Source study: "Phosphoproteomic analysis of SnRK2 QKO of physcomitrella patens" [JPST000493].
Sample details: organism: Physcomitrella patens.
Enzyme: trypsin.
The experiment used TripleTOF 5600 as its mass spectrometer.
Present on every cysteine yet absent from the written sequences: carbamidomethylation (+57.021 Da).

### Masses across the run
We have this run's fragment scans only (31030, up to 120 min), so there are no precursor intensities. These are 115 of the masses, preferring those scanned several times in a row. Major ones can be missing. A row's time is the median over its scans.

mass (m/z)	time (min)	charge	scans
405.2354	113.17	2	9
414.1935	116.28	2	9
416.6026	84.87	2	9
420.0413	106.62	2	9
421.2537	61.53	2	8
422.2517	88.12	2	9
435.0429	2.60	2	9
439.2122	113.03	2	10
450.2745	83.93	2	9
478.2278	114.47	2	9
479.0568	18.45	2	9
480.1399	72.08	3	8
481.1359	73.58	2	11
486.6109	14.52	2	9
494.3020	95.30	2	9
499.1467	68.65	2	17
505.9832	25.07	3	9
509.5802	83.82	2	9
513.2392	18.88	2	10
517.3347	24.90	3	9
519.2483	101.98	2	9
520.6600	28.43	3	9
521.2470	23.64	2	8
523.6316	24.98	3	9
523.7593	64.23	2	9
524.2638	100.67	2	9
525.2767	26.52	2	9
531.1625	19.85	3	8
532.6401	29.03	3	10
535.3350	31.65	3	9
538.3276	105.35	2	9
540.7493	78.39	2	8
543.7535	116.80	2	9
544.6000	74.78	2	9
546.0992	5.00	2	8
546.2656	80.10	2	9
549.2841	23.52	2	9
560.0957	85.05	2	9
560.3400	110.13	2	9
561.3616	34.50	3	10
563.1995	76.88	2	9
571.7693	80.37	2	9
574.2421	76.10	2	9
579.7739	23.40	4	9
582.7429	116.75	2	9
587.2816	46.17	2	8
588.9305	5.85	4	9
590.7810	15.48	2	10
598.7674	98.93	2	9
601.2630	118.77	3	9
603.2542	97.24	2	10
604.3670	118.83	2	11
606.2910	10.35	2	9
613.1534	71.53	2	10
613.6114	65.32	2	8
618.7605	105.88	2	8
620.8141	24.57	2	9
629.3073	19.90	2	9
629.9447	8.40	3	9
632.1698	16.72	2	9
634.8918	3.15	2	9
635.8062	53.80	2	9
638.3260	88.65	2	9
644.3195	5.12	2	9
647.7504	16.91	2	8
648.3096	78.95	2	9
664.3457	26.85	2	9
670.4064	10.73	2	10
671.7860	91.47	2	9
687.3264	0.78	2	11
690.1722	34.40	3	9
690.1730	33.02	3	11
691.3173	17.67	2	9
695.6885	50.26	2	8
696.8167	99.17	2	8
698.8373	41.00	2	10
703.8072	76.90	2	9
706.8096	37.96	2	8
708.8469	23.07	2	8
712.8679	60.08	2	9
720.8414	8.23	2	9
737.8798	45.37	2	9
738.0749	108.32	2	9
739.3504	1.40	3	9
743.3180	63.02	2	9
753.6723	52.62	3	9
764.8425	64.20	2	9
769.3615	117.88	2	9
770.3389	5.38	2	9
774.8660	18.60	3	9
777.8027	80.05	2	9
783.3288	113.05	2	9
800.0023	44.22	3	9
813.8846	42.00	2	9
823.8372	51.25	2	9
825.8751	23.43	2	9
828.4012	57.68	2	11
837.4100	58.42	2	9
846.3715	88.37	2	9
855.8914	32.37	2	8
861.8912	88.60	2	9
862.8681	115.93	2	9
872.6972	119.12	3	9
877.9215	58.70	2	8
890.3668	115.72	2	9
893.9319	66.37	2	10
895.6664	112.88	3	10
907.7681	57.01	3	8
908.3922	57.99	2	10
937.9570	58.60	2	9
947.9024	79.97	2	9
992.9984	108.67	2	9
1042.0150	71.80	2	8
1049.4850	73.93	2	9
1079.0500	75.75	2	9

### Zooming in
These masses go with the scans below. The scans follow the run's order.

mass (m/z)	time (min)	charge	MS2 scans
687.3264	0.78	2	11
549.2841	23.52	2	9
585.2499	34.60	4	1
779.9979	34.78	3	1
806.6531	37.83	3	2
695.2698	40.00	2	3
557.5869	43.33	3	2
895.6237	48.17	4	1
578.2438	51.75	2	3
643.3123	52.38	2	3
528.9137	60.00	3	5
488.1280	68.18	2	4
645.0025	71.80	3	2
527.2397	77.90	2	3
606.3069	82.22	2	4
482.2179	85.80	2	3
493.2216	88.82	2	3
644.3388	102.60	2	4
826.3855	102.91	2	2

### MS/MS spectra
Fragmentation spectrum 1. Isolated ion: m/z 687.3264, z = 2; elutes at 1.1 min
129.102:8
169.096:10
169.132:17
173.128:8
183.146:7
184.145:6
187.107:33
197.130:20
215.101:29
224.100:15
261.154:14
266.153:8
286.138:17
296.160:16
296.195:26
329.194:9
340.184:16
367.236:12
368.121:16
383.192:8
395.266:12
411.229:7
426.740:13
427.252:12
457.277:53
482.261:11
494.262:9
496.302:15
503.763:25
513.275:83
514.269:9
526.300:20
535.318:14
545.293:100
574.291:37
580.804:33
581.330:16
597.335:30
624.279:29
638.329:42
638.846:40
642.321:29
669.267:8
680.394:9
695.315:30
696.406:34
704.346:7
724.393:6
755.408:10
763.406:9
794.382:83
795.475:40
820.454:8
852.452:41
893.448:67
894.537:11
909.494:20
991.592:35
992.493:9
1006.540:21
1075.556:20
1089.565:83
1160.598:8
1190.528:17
Interpretation: SLS[+79.9663]PGPIEPSPGR
Est. probability: 60%
Competing matches: S[+79.9663]LSPGPIEPSPGR 35%
Peak labels (best match): 173.13 [a2]; 329.19 [y3]; 368.12 [b3]; 426.74 [y8++]; 494.26 [PGPIE internal]; 503.76 [y10++]; 513.28 [y5]; 638.33 [parent-H3PO4++]; 642.32 [y6]; 755.41 [y7]; 763.41 [b8-H3PO4]; 852.45 [y8]; 909.49 [y9]; 1006.54 [y10]; 1075.56 [y11-H3PO4]

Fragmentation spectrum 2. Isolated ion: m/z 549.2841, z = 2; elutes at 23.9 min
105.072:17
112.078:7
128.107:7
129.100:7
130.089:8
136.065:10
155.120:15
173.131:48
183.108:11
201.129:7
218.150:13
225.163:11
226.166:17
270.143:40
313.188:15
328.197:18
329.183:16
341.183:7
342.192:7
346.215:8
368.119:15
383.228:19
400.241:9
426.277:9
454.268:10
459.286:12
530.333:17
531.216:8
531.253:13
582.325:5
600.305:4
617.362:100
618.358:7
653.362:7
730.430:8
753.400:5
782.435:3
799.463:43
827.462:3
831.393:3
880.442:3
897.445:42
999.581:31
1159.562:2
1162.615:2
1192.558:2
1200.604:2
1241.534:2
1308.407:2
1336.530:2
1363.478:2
Interpretation: SIS[+79.9663]ISAIQAK
Est. probability: 99%
Competing matches: none found
Peak labels: 130.09 [y1-NH3]; 173.13 [a2]; 218.15 [y2]; 270.14 [b3-H3PO4]; 313.19 [AIQ internal]; 328.20 [y3-H2O]; 329.18 [y3-NH3]; 346.22 [y3]; 368.12 [b3]; 383.23 [b4-H3PO4]; 400.24 [y8-H3PO4++]; 459.29 [y4]; 530.33 [y5]; 617.36 [y6]; 782.44 [b8-H3PO4]; 799.46 [y8-H3PO4]; 897.45 [y8]

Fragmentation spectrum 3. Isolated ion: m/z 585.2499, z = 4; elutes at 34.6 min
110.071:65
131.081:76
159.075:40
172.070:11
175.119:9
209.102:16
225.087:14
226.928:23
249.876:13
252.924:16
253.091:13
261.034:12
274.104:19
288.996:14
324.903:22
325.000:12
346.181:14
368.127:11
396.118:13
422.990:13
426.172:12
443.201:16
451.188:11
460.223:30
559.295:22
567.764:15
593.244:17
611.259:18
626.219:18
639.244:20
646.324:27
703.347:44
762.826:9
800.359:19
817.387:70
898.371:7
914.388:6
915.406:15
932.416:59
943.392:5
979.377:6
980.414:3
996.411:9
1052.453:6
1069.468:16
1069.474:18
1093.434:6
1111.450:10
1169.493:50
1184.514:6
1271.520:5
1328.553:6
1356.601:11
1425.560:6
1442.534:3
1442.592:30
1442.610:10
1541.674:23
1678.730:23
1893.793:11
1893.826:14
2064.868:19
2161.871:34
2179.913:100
Interpretation: SADGNGSAHVNGSDHDNGSVNGNR
Est. probability: 99%
Competing matches: none found
Peak labels: 110.07 [Imm-H]; 131.08 [a2]; 159.08 [b2]; 172.07 [GN internal]; 175.12 [y1]; 209.10 [AH internal]; 253.09 [DH internal]; 274.10 [b3]; 346.18 [y3]; 443.20 [y4-NH3]; 460.22 [y4]; 559.30 [y5]; 646.32 [y6]; 703.35 [y7]; 762.83 [y15-NH3++]; 800.36 [y8-NH3]; 817.39 [y8]; 915.41 [y9-NH3]; 932.42 [y9]; 1052.45 [y10-NH3]; 1069.47 [y10]; 1169.49 [parent++]; 1184.51 [y11]; 1271.52 [y12]; 1328.55 [y13]; 1425.56 [y14-NH3]; 1442.59 [y14]; 1541.67 [y15]; 1678.73 [y16]; 1893.83 [y19]; 2064.87 [y21]; 2161.87 [y22-H2O]; 2179.91 [y22]

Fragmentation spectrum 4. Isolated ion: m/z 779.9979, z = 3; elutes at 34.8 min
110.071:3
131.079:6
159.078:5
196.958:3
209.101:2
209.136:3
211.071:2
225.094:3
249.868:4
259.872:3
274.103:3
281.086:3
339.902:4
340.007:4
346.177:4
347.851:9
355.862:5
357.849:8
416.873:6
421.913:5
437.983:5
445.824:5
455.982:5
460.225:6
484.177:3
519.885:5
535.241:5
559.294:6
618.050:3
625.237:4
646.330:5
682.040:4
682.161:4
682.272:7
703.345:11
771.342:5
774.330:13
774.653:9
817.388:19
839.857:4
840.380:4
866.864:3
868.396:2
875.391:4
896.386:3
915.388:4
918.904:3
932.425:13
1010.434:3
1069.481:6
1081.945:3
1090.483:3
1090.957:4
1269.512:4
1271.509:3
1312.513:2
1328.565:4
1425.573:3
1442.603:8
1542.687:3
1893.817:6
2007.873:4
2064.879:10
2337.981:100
Same neutral mass as scan 3, at another charge and at about the same time. The peaks in common include that scan's y7, y8, y9, y10, y13, y14, y19 and y21.
Interpretation: SADGNGSAHVNGSDHDNGSVNGNR
Est. probability: 99%
Competing matches: none found
Peak labels: 110.07 [Imm-H]; 131.08 [a2]; 159.08 [b2]; 274.10 [b3]; 346.18 [y3]; 460.23 [y4]; 484.18 [b6-H2O]; 535.24 [y10++]; 559.29 [y5]; 646.33 [y6]; 703.35 [y7]; 771.34 [y15++]; 774.33 [parent-NH3+++]; 817.39 [y8]; 839.86 [y16++]; 866.86 [y17-NH3++]; 868.40 [a10]; 875.39 [y17++]; 896.39 [b10]; 915.39 [y9-NH3]; 918.90 [y18++]; 932.43 [y9]; 1010.43 [b11]; 1069.48 [y10]; 1081.95 [y22-NH3++]; 1269.51 [b14]; 1328.57 [y13]; 1425.57 [y14-NH3]; 1442.60 [y14]; 1893.82 [y19]; 2007.87 [y20]; 2064.88 [y21]; 2337.98 [parent]

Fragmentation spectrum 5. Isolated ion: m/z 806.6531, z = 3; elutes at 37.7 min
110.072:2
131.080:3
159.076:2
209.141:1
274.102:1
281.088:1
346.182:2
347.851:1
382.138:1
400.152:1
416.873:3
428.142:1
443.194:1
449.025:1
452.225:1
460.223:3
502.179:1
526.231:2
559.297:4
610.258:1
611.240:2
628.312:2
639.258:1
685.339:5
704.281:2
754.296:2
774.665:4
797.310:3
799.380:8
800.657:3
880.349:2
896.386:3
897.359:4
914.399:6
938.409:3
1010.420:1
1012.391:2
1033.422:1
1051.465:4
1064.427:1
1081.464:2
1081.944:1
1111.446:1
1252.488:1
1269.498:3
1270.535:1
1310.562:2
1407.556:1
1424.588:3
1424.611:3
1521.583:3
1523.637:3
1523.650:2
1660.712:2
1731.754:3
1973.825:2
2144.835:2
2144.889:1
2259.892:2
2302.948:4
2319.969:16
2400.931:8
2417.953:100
Compared with scan 4, the neutral mass is about 79.97 Da heavier. Recurring here: that scan's b2, b3, b10, b11, b14, y3, y4 and y5. Moved by the same mass: that scan's y8 to 897.36, y9 to 1012.39, y21 to 2144.84.
Interpretation: SADGNGSAHVNGSDHDNGS[+79.9663]VNGNR
Est. probability: 99%
Competing matches: none found
Peak labels: 110.07 [Imm-H]; 131.08 [a2]; 159.08 [b2]; 274.10 [b3]; 346.18 [y3]; 428.14 [b5-NH3]; 443.19 [y4-NH3]; 460.22 [y4]; 526.23 [y10-H3PO4++]; 559.30 [y5]; 628.31 [y6-H3PO4]; 685.34 [y7-H3PO4]; 797.31 [b9]; 799.38 [y8-H3PO4]; 800.66 [parent-H2O+++]; 896.39 [b10]; 897.36 [y8]; 914.40 [y9-H3PO4]; 938.41 [y19-H3PO4++]; 1010.42 [b11]; 1012.39 [y9]; 1051.47 [y10-H3PO4]; 1064.43 [y21-NH3++]; 1081.46 [y22-H3PO4++]; 1252.49 [b14-NH3]; 1269.50 [b14]; 1310.56 [y13-H3PO4]; 1424.59 [y14-H3PO4]; 1521.58 [b16]; 1523.65 [y15-H3PO4]; 1660.71 [y16-H3PO4]; 1731.75 [y17-H3PO4]; 2144.84 [y21]; 2259.89 [y22]

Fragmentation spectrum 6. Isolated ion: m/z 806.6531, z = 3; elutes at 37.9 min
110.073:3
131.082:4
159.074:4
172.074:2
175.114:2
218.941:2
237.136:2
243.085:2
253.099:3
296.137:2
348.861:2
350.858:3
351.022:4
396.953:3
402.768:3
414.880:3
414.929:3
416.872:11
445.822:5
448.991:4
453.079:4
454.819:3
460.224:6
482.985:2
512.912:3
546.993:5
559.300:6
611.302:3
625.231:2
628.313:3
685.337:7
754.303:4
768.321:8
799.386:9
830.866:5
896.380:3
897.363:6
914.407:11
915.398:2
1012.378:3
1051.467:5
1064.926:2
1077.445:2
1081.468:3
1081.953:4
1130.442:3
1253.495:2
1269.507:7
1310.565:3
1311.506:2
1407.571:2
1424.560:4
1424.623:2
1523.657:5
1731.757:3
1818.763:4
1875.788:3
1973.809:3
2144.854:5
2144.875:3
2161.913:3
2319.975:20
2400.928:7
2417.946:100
Same precursor as scan 5 and at about the same time. Shared peaks include that scan's b2, b10, b14, y4, y5, y8, y9 and y21.
Interpretation: SADGNGSAHVNGSDHDNGS[+79.9663]VNGNR
Est. probability: 99%
Competing matches: none found
Peak labels: 110.07 [Imm-H]; 131.08 [a2]; 159.07 [b2]; 296.14 [SAH internal]; 460.22 [y4]; 559.30 [y5]; 628.31 [y6-H3PO4]; 685.34 [y7-H3PO4]; 799.39 [y8-H3PO4]; 830.87 [y16-H3PO4++]; 896.38 [b10]; 897.36 [y8]; 914.41 [y9-H3PO4]; 1012.38 [y9]; 1051.47 [y10-H3PO4]; 1081.47 [y22-H3PO4++]; 1130.44 [y22++]; 1269.51 [b14]; 1310.57 [y13-H3PO4]; 1523.66 [y15-H3PO4]; 1731.76 [y17-H3PO4]; 1818.76 [y18-H3PO4]; 1875.79 [y19-H3PO4]; 1973.81 [y19]; 2144.85 [y21]; 2161.91 [y22-H3PO4]; 2417.95 [parent]

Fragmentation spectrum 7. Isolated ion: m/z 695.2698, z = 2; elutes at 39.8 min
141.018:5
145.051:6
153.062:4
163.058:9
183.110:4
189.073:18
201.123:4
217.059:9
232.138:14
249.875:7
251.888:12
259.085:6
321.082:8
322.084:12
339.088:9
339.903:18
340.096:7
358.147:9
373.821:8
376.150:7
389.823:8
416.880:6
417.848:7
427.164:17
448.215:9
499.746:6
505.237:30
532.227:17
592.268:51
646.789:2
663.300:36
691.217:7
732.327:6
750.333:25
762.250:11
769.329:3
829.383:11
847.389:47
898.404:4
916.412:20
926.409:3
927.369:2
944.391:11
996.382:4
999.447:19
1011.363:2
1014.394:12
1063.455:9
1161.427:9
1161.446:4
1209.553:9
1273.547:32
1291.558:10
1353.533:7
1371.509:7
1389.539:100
Interpretation: EVM[+15.9949]S[+79.9663]PSASGSEGR
Est. probability: 99%
Competing matches: none found
Peak labels: 201.12 [a2]; 232.14 [y2]; 358.15 [b3-H2O]; 376.15 [b3]; 448.22 [y4]; 505.24 [y5]; 532.23 [y11-H3PO4++]; 592.27 [y6]; 663.30 [y7]; 732.33 [y8-H2O]; 750.33 [y8]; 829.38 [y9-H2O]; 847.39 [y9]; 916.41 [y10-H3PO4]; 996.38 [y10-H2O]; 1011.36 [b10-H2O]; 1014.39 [y10]; 1063.46 [y11-H3PO4]; 1161.43 [y11]; 1389.54 [parent]

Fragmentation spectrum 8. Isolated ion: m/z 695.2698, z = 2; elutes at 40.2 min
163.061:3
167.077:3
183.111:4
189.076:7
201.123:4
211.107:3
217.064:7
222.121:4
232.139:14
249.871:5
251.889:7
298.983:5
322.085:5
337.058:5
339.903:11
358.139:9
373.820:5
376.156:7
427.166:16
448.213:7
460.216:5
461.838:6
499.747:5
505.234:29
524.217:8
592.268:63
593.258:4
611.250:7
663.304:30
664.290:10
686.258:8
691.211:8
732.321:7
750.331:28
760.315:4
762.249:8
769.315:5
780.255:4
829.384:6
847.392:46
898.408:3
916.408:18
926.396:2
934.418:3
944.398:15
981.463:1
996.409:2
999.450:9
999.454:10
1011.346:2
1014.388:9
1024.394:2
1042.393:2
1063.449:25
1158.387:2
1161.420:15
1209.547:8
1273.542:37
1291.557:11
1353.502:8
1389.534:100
The same precursor as scan 7 and at about the same time. Recurring here: scan 7's y4, y5, y6, y7, y8, y9, y10 and y11.
Interpretation: EVM[+15.9949]S[+79.9663]PSASGSEGR
Est. probability: 99%
Competing matches: none found
Peak labels: 201.12 [a2]; 211.11 [b2-H2O]; 232.14 [y2]; 358.14 [b3-H2O]; 376.16 [b3]; 448.21 [y4]; 505.23 [y5]; 592.27 [y6]; 663.30 [y7]; 686.26 [parent-H2O++]; 732.32 [y8-H2O]; 750.33 [y8]; 780.26 [b7-H2O]; 829.38 [y9-H2O]; 847.39 [y9]; 916.41 [y10-H3PO4]; 1011.35 [b10-H2O]; 1014.39 [y10]; 1063.45 [y11-H3PO4]; 1158.39 [b11]; 1161.42 [y11]; 1389.53 [parent]

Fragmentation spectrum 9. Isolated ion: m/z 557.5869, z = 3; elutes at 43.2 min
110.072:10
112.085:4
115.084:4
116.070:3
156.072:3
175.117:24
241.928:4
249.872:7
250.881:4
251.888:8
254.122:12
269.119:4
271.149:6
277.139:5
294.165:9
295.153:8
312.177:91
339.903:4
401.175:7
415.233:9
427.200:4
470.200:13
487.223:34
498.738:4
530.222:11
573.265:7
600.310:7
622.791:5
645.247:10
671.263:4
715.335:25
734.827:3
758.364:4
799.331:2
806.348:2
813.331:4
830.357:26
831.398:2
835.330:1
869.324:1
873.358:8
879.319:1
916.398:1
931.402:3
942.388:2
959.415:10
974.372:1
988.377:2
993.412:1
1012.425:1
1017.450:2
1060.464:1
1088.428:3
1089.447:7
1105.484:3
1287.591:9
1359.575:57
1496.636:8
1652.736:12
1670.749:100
Interpretation: NRTDIDDEERDHR
Est. probability: 99%
Competing matches: none found
Peak labels: 110.07 [Imm-H]; 175.12 [y1]; 254.12 [b2-NH3]; 271.15 [b2]; 294.17 [y2-H2O]; 295.15 [y2-NH3]; 312.18 [y2]; 401.18 [ERD internal]; 427.20 [y3]; 470.20 [b4-NH3]; 487.22 [b4]; 530.22 [DEER internal]; 600.31 [b5]; 622.79 [b10++]; 715.34 [b6]; 813.33 [b7-NH3]; 830.36 [b7]; 942.39 [b8-NH3]; 959.42 [b8]; 1088.43 [b9]; 1359.58 [b11]; 1496.64 [b12]; 1670.75 [parent]

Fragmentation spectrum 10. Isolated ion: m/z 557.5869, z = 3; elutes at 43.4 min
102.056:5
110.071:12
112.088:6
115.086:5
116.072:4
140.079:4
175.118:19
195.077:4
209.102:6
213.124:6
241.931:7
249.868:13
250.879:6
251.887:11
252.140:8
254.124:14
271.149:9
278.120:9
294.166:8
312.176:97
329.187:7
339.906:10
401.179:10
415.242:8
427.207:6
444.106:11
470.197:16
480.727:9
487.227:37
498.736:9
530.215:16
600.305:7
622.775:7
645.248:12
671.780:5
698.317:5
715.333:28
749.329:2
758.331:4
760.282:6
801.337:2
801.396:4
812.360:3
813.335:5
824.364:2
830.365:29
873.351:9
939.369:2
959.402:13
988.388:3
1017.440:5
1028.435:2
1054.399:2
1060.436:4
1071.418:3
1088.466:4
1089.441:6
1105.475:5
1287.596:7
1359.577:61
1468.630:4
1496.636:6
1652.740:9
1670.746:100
Same precursor as scan 9 and at about the same time. Shared peaks include that scan's b6, b7, b8, b11, b12, y1, y2 and y3.
Interpretation: NRTDIDDEERDHR
Est. probability: 99%
Competing matches: none found
Peak labels: 102.06 [Imm-E]; 110.07 [Imm-H]; 112.09 [Imm-R-NH3]; 175.12 [y1]; 254.12 [b2-NH3]; 271.15 [b2]; 294.17 [y2-H2O]; 312.18 [y2]; 401.18 [ERD internal]; 427.21 [y3]; 470.20 [b4-NH3]; 487.23 [b4]; 530.22 [DEER internal]; 600.31 [b5]; 622.78 [b10++]; 671.78 [b11-NH3++]; 698.32 [b6-NH3]; 715.33 [b6]; 812.36 [b7-H2O]; 813.34 [b7-NH3]; 824.36 [y6-NH3]; 830.37 [b7]; 959.40 [b8]; 1054.40 [y8-NH3]; 1071.42 [b9-NH3]; 1088.47 [b9]; 1359.58 [b11]; 1468.63 [a12]; 1496.64 [b12]; 1670.75 [parent]

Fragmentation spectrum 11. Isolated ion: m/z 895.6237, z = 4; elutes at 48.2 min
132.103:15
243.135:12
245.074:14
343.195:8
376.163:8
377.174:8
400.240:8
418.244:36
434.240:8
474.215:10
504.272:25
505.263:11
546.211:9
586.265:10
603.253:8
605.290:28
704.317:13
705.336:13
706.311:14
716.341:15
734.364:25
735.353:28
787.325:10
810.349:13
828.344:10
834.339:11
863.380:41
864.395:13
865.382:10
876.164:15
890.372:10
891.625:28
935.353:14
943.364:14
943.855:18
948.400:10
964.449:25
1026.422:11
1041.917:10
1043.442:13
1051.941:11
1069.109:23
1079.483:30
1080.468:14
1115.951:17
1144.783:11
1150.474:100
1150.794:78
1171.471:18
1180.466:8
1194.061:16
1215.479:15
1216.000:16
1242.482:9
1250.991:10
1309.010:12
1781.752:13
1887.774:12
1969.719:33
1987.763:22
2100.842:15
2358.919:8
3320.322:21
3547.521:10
Interpretation: ESGEYDHN[+0.9840]EELDHSDQTLEEAADTEETKDEL
Est. probability: 35%
Competing matches: ESGEYDHNEELDHSDQ[+0.9840]TLEEAADTEETKDEL 25%; ESGEYDHNEELDHSDQTLEEAADTEETKDEL selected as M+1 20%
Peak labels (best match): 132.10 [y1]; 243.14 [y2-H2O]; 474.22 [y8-NH3++]; 504.27 [y4]; 716.34 [y6-H2O]; 734.36 [y6]; 834.34 [b22+++]; 935.35 [b16-NH3++]; 943.86 [b16++]; 964.45 [y8]; 1041.92 [b18-H2O++]; 1079.48 [y9]; 1150.79 [y30+++]; 1171.47 [b20-NH3++]; 1215.48 [b21++]; 1242.48 [b22-NH3++]; 1250.99 [b22++]; 1969.72 [b17-H2O]; 1987.76 [b17]; 2100.84 [b18]; 2358.92 [b20]

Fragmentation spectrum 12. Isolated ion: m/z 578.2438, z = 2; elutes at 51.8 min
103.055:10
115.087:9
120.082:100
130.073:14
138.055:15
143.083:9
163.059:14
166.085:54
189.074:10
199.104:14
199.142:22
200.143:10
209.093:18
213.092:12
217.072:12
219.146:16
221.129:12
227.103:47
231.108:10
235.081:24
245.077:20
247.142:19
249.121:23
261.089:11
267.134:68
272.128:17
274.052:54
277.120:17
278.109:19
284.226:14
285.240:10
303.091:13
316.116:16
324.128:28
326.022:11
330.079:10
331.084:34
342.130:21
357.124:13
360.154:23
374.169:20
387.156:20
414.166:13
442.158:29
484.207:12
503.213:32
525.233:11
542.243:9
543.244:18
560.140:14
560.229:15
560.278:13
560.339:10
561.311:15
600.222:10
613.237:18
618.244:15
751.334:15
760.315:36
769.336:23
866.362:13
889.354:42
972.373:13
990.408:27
Interpretation: AAEDPEFETF
Est. probability: 99%
Competing matches: none found
Peak labels: 115.09 [a2]; 120.08 [Imm-F]; 143.08 [b2]; 166.09 [y1]; 249.12 [y2-H2O]; 267.13 [y2]; 272.13 [b3]; 316.12 [AED internal]; 342.13 [EDP internal]; 374.17 [PEF internal]; 387.16 [b4]; 484.21 [b5]; 503.21 [PEFE internal]; 525.23 [y4-H2O]; 543.24 [y4]; 613.24 [b6]; 751.33 [y6-H2O]; 760.32 [b7]; 769.34 [y6]; 866.36 [y7-H2O]; 889.35 [b8]; 990.41 [b9]

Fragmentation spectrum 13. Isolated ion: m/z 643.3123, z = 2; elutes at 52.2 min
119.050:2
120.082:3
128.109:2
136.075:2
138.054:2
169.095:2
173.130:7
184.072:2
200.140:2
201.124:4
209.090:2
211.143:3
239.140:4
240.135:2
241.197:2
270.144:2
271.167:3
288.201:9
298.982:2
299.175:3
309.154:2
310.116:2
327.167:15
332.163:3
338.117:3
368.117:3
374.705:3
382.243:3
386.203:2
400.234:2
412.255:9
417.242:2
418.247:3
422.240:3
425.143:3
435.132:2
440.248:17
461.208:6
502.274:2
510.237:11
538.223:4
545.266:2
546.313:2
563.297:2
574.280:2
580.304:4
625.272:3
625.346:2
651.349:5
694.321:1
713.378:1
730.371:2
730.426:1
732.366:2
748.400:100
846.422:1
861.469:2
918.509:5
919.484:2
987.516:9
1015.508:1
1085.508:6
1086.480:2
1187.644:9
Interpretation: SIS[+79.9663]GLPAYEIR
Est. probability: 99%
Competing matches: none found
Peak labels: 136.08 [Imm-Y]; 173.13 [a2]; 201.12 [b2]; 211.14 [LP internal]; 270.14 [b3-H3PO4]; 288.20 [y2]; 327.17 [b4-H3PO4]; 332.16 [PAY internal]; 368.12 [b3]; 374.71 [y6++]; 417.24 [y3]; 422.24 [y7-H2O++]; 425.14 [b4]; 440.25 [b5-H3PO4]; 538.22 [b5]; 580.30 [y4]; 651.35 [y5]; 748.40 [y6]; 861.47 [y7]; 918.51 [y8]; 987.52 [y9-H3PO4]; 1085.51 [y9]

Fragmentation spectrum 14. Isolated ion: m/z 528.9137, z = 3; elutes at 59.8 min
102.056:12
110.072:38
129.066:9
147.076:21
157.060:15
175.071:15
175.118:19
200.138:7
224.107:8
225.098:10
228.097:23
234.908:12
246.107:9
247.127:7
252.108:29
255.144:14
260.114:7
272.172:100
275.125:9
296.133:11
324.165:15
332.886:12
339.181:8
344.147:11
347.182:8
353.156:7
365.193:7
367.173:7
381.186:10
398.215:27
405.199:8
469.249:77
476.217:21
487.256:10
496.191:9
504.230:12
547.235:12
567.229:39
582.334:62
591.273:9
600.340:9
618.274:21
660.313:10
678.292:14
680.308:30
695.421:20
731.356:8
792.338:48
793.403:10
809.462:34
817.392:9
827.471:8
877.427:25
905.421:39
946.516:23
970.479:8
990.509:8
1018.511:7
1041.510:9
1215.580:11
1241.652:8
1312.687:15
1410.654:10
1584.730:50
Interpretation: SSAASHHNIIAGS[+79.9663]PR
Est. probability: 99%
Competing matches: none found
Peak labels: 110.07 [Imm-H]; 129.07 [AG internal]; 147.08 [a2]; 157.06 [b2-H2O]; 175.07 [b2]; 175.12 [y1]; 225.10 [SH internal]; 228.10 [b3-H2O]; 246.11 [b3]; 252.11 [HN internal]; 255.14 [y2-NH3]; 272.17 [y2]; 275.13 [HH internal]; 296.13 [ASH internal]; 365.19 [HNI internal]; 367.17 [AASH internal]; 398.22 [y4-H3PO4]; 469.25 [y5-H3PO4]; 496.19 [y4]; 567.23 [y5]; 582.33 [y6-H3PO4]; 591.27 [y10++]; 678.29 [b7]; 680.31 [y6]; 695.42 [y7-H3PO4]; 792.34 [b8]; 793.40 [y7]; 809.46 [y8-H3PO4]; 877.43 [a9]; 905.42 [b9]; 946.52 [y9-H3PO4]; 990.51 [a10]; 1018.51 [b10]; 1215.58 [b13-H3PO4]; 1241.65 [y12-H3PO4]; 1312.69 [y13-H3PO4]; 1410.65 [y13]; 1584.73 [parent]

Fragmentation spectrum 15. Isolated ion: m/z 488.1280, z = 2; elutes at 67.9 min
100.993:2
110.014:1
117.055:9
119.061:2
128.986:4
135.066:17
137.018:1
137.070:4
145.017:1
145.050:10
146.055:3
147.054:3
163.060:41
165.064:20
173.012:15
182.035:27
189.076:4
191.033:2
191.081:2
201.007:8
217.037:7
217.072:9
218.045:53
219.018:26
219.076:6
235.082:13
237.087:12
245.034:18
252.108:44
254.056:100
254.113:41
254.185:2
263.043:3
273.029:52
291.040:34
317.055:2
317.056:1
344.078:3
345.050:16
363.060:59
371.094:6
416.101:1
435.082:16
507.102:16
Interpretation: no reliable match

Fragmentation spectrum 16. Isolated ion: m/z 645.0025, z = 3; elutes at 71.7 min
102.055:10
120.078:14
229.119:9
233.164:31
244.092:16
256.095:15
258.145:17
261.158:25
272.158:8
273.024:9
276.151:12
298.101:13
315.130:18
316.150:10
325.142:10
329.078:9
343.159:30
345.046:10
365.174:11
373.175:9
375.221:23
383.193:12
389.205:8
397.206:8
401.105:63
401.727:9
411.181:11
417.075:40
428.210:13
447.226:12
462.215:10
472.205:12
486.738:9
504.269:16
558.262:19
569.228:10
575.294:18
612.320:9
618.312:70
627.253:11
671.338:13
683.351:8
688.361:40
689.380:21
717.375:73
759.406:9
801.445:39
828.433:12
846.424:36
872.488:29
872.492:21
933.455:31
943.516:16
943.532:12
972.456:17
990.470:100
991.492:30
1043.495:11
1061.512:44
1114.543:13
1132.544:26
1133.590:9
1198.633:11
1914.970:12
Interpretation: FLQGEIIAAGSEVNEVEK
Est. probability: 99%
Competing matches: none found
Peak labels: 102.06 [Imm-E]; 229.12 [EV internal]; 233.16 [a2]; 244.09 [NE internal]; 258.15 [y2-H2O]; 261.16 [b2]; 276.15 [y2]; 315.13 [QGE internal]; 316.15 [SEV internal]; 343.16 [EVN internal]; 375.22 [y3]; 472.21 [EVNE internal]; 486.74 [y9-H2O++]; 504.27 [y4]; 558.26 [b5-NH3]; 575.29 [b5]; 618.31 [y5]; 671.34 [b6-NH3]; 688.36 [b6]; 717.38 [y6]; 801.45 [b7]; 846.42 [y7]; 872.49 [b8]; 933.46 [y8]; 943.53 [b9]; 972.46 [y9-H2O]; 990.47 [y9]; 1043.50 [y10-H2O]; 1061.51 [y10]; 1114.54 [y11-H2O]; 1132.54 [y11]; 1198.63 [b12-H2O]

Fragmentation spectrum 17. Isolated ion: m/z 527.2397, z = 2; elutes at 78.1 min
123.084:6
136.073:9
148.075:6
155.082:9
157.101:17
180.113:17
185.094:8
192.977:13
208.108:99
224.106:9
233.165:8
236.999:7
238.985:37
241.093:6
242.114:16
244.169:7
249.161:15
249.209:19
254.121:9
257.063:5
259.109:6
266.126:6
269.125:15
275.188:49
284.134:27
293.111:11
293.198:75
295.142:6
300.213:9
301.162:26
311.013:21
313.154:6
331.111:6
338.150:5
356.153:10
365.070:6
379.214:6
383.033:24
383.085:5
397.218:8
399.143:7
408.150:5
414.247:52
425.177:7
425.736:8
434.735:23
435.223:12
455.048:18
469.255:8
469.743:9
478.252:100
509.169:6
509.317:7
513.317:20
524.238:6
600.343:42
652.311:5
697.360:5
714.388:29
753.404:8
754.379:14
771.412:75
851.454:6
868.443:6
Interpretation: SPGNSVLGS[+79.9663]R
Est. probability: 99%
Competing matches: none found
Peak labels: 185.09 [b2]; 224.11 [b3-H2O]; 242.11 [b3]; 269.13 [PGN internal]; 301.16 [y3-H3PO4]; 338.15 [b4-H2O]; 356.15 [b4]; 399.14 [y3]; 414.25 [y4-H3PO4]; 425.18 [b5-H2O]; 434.74 [y9-H3PO4++]; 478.25 [parent-H3PO4++]; 513.32 [y5-H3PO4]; 524.24 [b6-H2O]; 600.34 [y6-H3PO4]; 714.39 [y7-H3PO4]; 771.41 [y8-H3PO4]

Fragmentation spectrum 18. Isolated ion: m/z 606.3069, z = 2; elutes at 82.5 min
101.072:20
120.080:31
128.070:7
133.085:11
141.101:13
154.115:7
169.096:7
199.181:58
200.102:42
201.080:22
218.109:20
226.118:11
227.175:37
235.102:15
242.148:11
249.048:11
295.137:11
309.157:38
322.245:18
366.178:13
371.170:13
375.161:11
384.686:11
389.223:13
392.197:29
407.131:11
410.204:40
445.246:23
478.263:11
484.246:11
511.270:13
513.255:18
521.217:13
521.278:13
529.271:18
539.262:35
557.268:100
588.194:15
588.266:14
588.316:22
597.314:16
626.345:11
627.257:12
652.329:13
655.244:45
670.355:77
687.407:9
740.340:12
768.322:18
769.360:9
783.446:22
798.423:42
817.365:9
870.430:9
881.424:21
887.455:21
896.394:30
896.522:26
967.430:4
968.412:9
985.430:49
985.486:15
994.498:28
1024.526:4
Interpretation: IIPAGTT[+79.9663]FLQA
Est. probability: 55%
Competing matches: IIPAGT[+79.9663]TFLQA 45%
Peak labels (best match): 101.07 [Imm-Q]; 120.08 [Imm-F]; 199.18 [a2]; 200.10 [y2-H2O]; 218.11 [y2]; 226.12 [PAG internal]; 227.18 [b2]; 478.26 [y4]; 655.24 [PAGTT[+79.9663]F internal]; 783.45 [b8-H3PO4]; 817.37 [y7]; 881.42 [b8]; 887.46 [y9-H3PO4]; 896.52 [b9-H3PO4]; 967.43 [y9-H2O]; 968.41 [y9-NH3]; 985.43 [y9]; 994.50 [b9]

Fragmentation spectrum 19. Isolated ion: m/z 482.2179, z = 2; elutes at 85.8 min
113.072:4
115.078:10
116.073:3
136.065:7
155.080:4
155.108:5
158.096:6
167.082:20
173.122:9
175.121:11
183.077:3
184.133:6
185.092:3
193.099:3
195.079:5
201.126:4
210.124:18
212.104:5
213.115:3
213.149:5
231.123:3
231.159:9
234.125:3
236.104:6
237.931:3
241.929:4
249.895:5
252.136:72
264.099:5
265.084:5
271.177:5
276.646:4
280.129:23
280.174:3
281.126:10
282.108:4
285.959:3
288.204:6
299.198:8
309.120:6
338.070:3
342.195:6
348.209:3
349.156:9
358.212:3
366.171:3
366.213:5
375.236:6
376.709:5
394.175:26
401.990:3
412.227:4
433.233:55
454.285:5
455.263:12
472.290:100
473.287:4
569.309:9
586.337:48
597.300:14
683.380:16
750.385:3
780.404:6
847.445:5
Interpretation: [+42.0106]-AS[+79.9663]PNPSLR
Est. probability: 99%
Competing matches: none found
Peak labels: 167.08 [PS-H2O internal]; 175.12 [y1]; 183.08 [b2-H3PO4]; 185.09 [PS internal]; 212.10 [PN internal]; 271.18 [y2-NH3]; 280.13 [b3-H3PO4]; 288.20 [y2]; 342.20 [y6++]; 358.21 [y3-NH3]; 375.24 [y3]; 376.71 [y7-H3PO4++]; 394.18 [b4-H3PO4]; 433.23 [parent-H3PO4++]; 454.29 [y4-H2O]; 455.26 [y4-NH3]; 472.29 [y4]; 569.31 [y5-NH3]; 586.34 [y5]; 683.38 [y6]

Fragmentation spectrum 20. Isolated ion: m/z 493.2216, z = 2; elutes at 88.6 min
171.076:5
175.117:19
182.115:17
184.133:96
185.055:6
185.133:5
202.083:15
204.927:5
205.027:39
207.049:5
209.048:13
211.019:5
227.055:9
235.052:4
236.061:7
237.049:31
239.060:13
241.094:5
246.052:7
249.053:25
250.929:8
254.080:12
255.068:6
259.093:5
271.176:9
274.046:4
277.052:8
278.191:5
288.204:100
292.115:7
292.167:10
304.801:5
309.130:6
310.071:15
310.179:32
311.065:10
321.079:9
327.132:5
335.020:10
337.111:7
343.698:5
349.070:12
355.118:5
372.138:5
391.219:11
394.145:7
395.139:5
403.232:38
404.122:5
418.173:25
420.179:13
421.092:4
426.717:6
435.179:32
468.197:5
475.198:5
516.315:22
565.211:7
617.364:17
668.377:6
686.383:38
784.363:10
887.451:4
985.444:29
Interpretation: SNS[+79.9663]TIDLR
Est. probability: 99%
Competing matches: none found
Peak labels: 175.12 [y1]; 185.06 [b2-NH3]; 202.08 [b2]; 271.18 [y2-NH3]; 288.20 [y2]; 343.70 [y6-H3PO4++]; 403.23 [y3]; 516.32 [y4]; 617.36 [y5]; 686.38 [y6-H3PO4]; 784.36 [y6]; 985.44 [parent]

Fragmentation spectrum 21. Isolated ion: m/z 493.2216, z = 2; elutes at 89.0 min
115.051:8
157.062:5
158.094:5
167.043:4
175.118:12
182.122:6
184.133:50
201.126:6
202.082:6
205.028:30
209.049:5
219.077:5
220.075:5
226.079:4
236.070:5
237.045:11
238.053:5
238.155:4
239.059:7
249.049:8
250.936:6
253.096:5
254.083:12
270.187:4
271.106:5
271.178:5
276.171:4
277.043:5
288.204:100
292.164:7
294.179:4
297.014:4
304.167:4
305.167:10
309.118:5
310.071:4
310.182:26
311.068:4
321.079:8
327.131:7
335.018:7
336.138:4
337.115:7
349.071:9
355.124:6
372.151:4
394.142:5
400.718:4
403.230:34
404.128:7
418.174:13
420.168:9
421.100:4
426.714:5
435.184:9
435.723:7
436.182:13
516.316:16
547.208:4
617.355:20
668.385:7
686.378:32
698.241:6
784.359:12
Same precursor as scan 20 and at about the same time. Shared peaks include that scan's b2, y1, y2, y3, y4, y5 and y6.
Interpretation: SNS[+79.9663]TIDLR
Est. probability: 99%
Competing matches: none found
Peak labels: 158.09 [y1-NH3]; 175.12 [y1]; 202.08 [b2]; 271.11 [b3-H3PO4]; 271.18 [y2-NH3]; 288.20 [y2]; 372.15 [b4-H3PO4]; 400.72 [y7-H3PO4++]; 403.23 [y3]; 516.32 [y4]; 617.36 [y5]; 686.38 [y6-H3PO4]; 698.24 [b6]; 784.36 [y6]

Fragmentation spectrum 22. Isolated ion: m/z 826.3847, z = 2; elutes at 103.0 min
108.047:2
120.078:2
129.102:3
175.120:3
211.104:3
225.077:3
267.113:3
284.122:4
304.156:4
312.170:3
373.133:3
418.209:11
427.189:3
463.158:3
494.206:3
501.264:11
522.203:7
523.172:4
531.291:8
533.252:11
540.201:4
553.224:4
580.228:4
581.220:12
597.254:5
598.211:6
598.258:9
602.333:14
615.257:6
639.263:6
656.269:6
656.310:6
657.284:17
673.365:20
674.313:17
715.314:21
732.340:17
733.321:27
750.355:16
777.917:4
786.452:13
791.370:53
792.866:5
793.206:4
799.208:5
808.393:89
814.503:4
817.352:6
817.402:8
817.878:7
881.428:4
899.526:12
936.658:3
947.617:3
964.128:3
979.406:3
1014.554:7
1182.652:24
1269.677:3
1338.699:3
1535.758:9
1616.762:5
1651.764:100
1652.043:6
Interpretation: QSS[+79.9663]SPADLLAAINER
Est. probability: 55%
Competing matches: QSSS[+79.9663]PADLLAAINER 25%; QS[+79.9663]SSPADLLAAINER 15%
Peak labels (best match): 175.12 [y1]; 304.16 [y2]; 418.21 [y3]; 531.29 [y4]; 602.33 [y5]; 673.37 [y6]; 786.45 [y7]; 817.88 [parent-NH3++]; 881.43 [b9-H3PO4]; 899.53 [y8]; 979.41 [b9]; 1014.55 [y9]; 1182.65 [y11]; 1269.68 [y12]; 1338.70 [y13-H3PO4]; 1651.76 [parent]

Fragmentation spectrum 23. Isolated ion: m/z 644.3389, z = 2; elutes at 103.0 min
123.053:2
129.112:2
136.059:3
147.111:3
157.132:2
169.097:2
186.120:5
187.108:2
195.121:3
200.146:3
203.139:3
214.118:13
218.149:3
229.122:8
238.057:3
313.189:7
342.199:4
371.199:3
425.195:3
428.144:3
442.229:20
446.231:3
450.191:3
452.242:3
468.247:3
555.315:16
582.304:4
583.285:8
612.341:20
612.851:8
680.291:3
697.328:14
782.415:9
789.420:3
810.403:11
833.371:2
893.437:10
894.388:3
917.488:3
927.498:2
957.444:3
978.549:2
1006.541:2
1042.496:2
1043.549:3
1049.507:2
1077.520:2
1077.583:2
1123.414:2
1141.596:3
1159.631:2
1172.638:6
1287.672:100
Interpretation: DVRPDNIM[+15.9949]IAK
Est. probability: 99%
Competing matches: none found
Peak labels: 129.11 [Imm-R]; 147.11 [y1]; 187.11 [a2]; 218.15 [y2]; 371.20 [b3]; 468.25 [b4]; 583.29 [b5]; 612.34 [parent-CH4SO++]; 680.29 [b6-NH3]; 697.33 [b6]; 782.42 [a7]; 810.40 [b7]; 893.44 [b8-CH4SO]; 917.49 [y8]; 957.44 [b8]; 1172.64 [y10]; 1287.67 [parent]

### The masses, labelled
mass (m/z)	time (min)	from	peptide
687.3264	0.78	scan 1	SLS[+79.9663]PGPIEPSPGR (site uncertain)
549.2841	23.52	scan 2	SIS[+79.9663]ISAIQAK
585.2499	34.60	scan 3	SADGNGSAHVNGSDHDNGSVNGNR
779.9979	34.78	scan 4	SADGNGSAHVNGSDHDNGSVNGNR
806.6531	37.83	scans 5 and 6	SADGNGSAHVNGSDHDNGS[+79.9663]VNGNR
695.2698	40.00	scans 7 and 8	EVM[+15.9949]S[+79.9663]PSASGSEGR
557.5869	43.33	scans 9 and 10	NRTDIDDEERDHR
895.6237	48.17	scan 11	ESGEYDHN[+0.9840]EELDHSDQTLEEAADTEETKDEL (only a guess)
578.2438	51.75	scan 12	AAEDPEFETF
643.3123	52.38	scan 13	SIS[+79.9663]GLPAYEIR
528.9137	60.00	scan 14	SSAASHHNIIAGS[+79.9663]PR
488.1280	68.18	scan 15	unlabelled
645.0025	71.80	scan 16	FLQGEIIAAGSEVNEVEK
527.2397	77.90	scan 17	SPGNSVLGS[+79.9663]R
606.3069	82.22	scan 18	IIPAGTT[+79.9663]FLQA (site uncertain)
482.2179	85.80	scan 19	[+42.0106]-AS[+79.9663]PNPSLR
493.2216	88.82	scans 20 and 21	SNS[+79.9663]TIDLR
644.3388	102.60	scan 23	DVRPDNIM[+15.9949]IAK
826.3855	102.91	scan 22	QSS[+79.9663]SPADLLAAINER (site uncertain)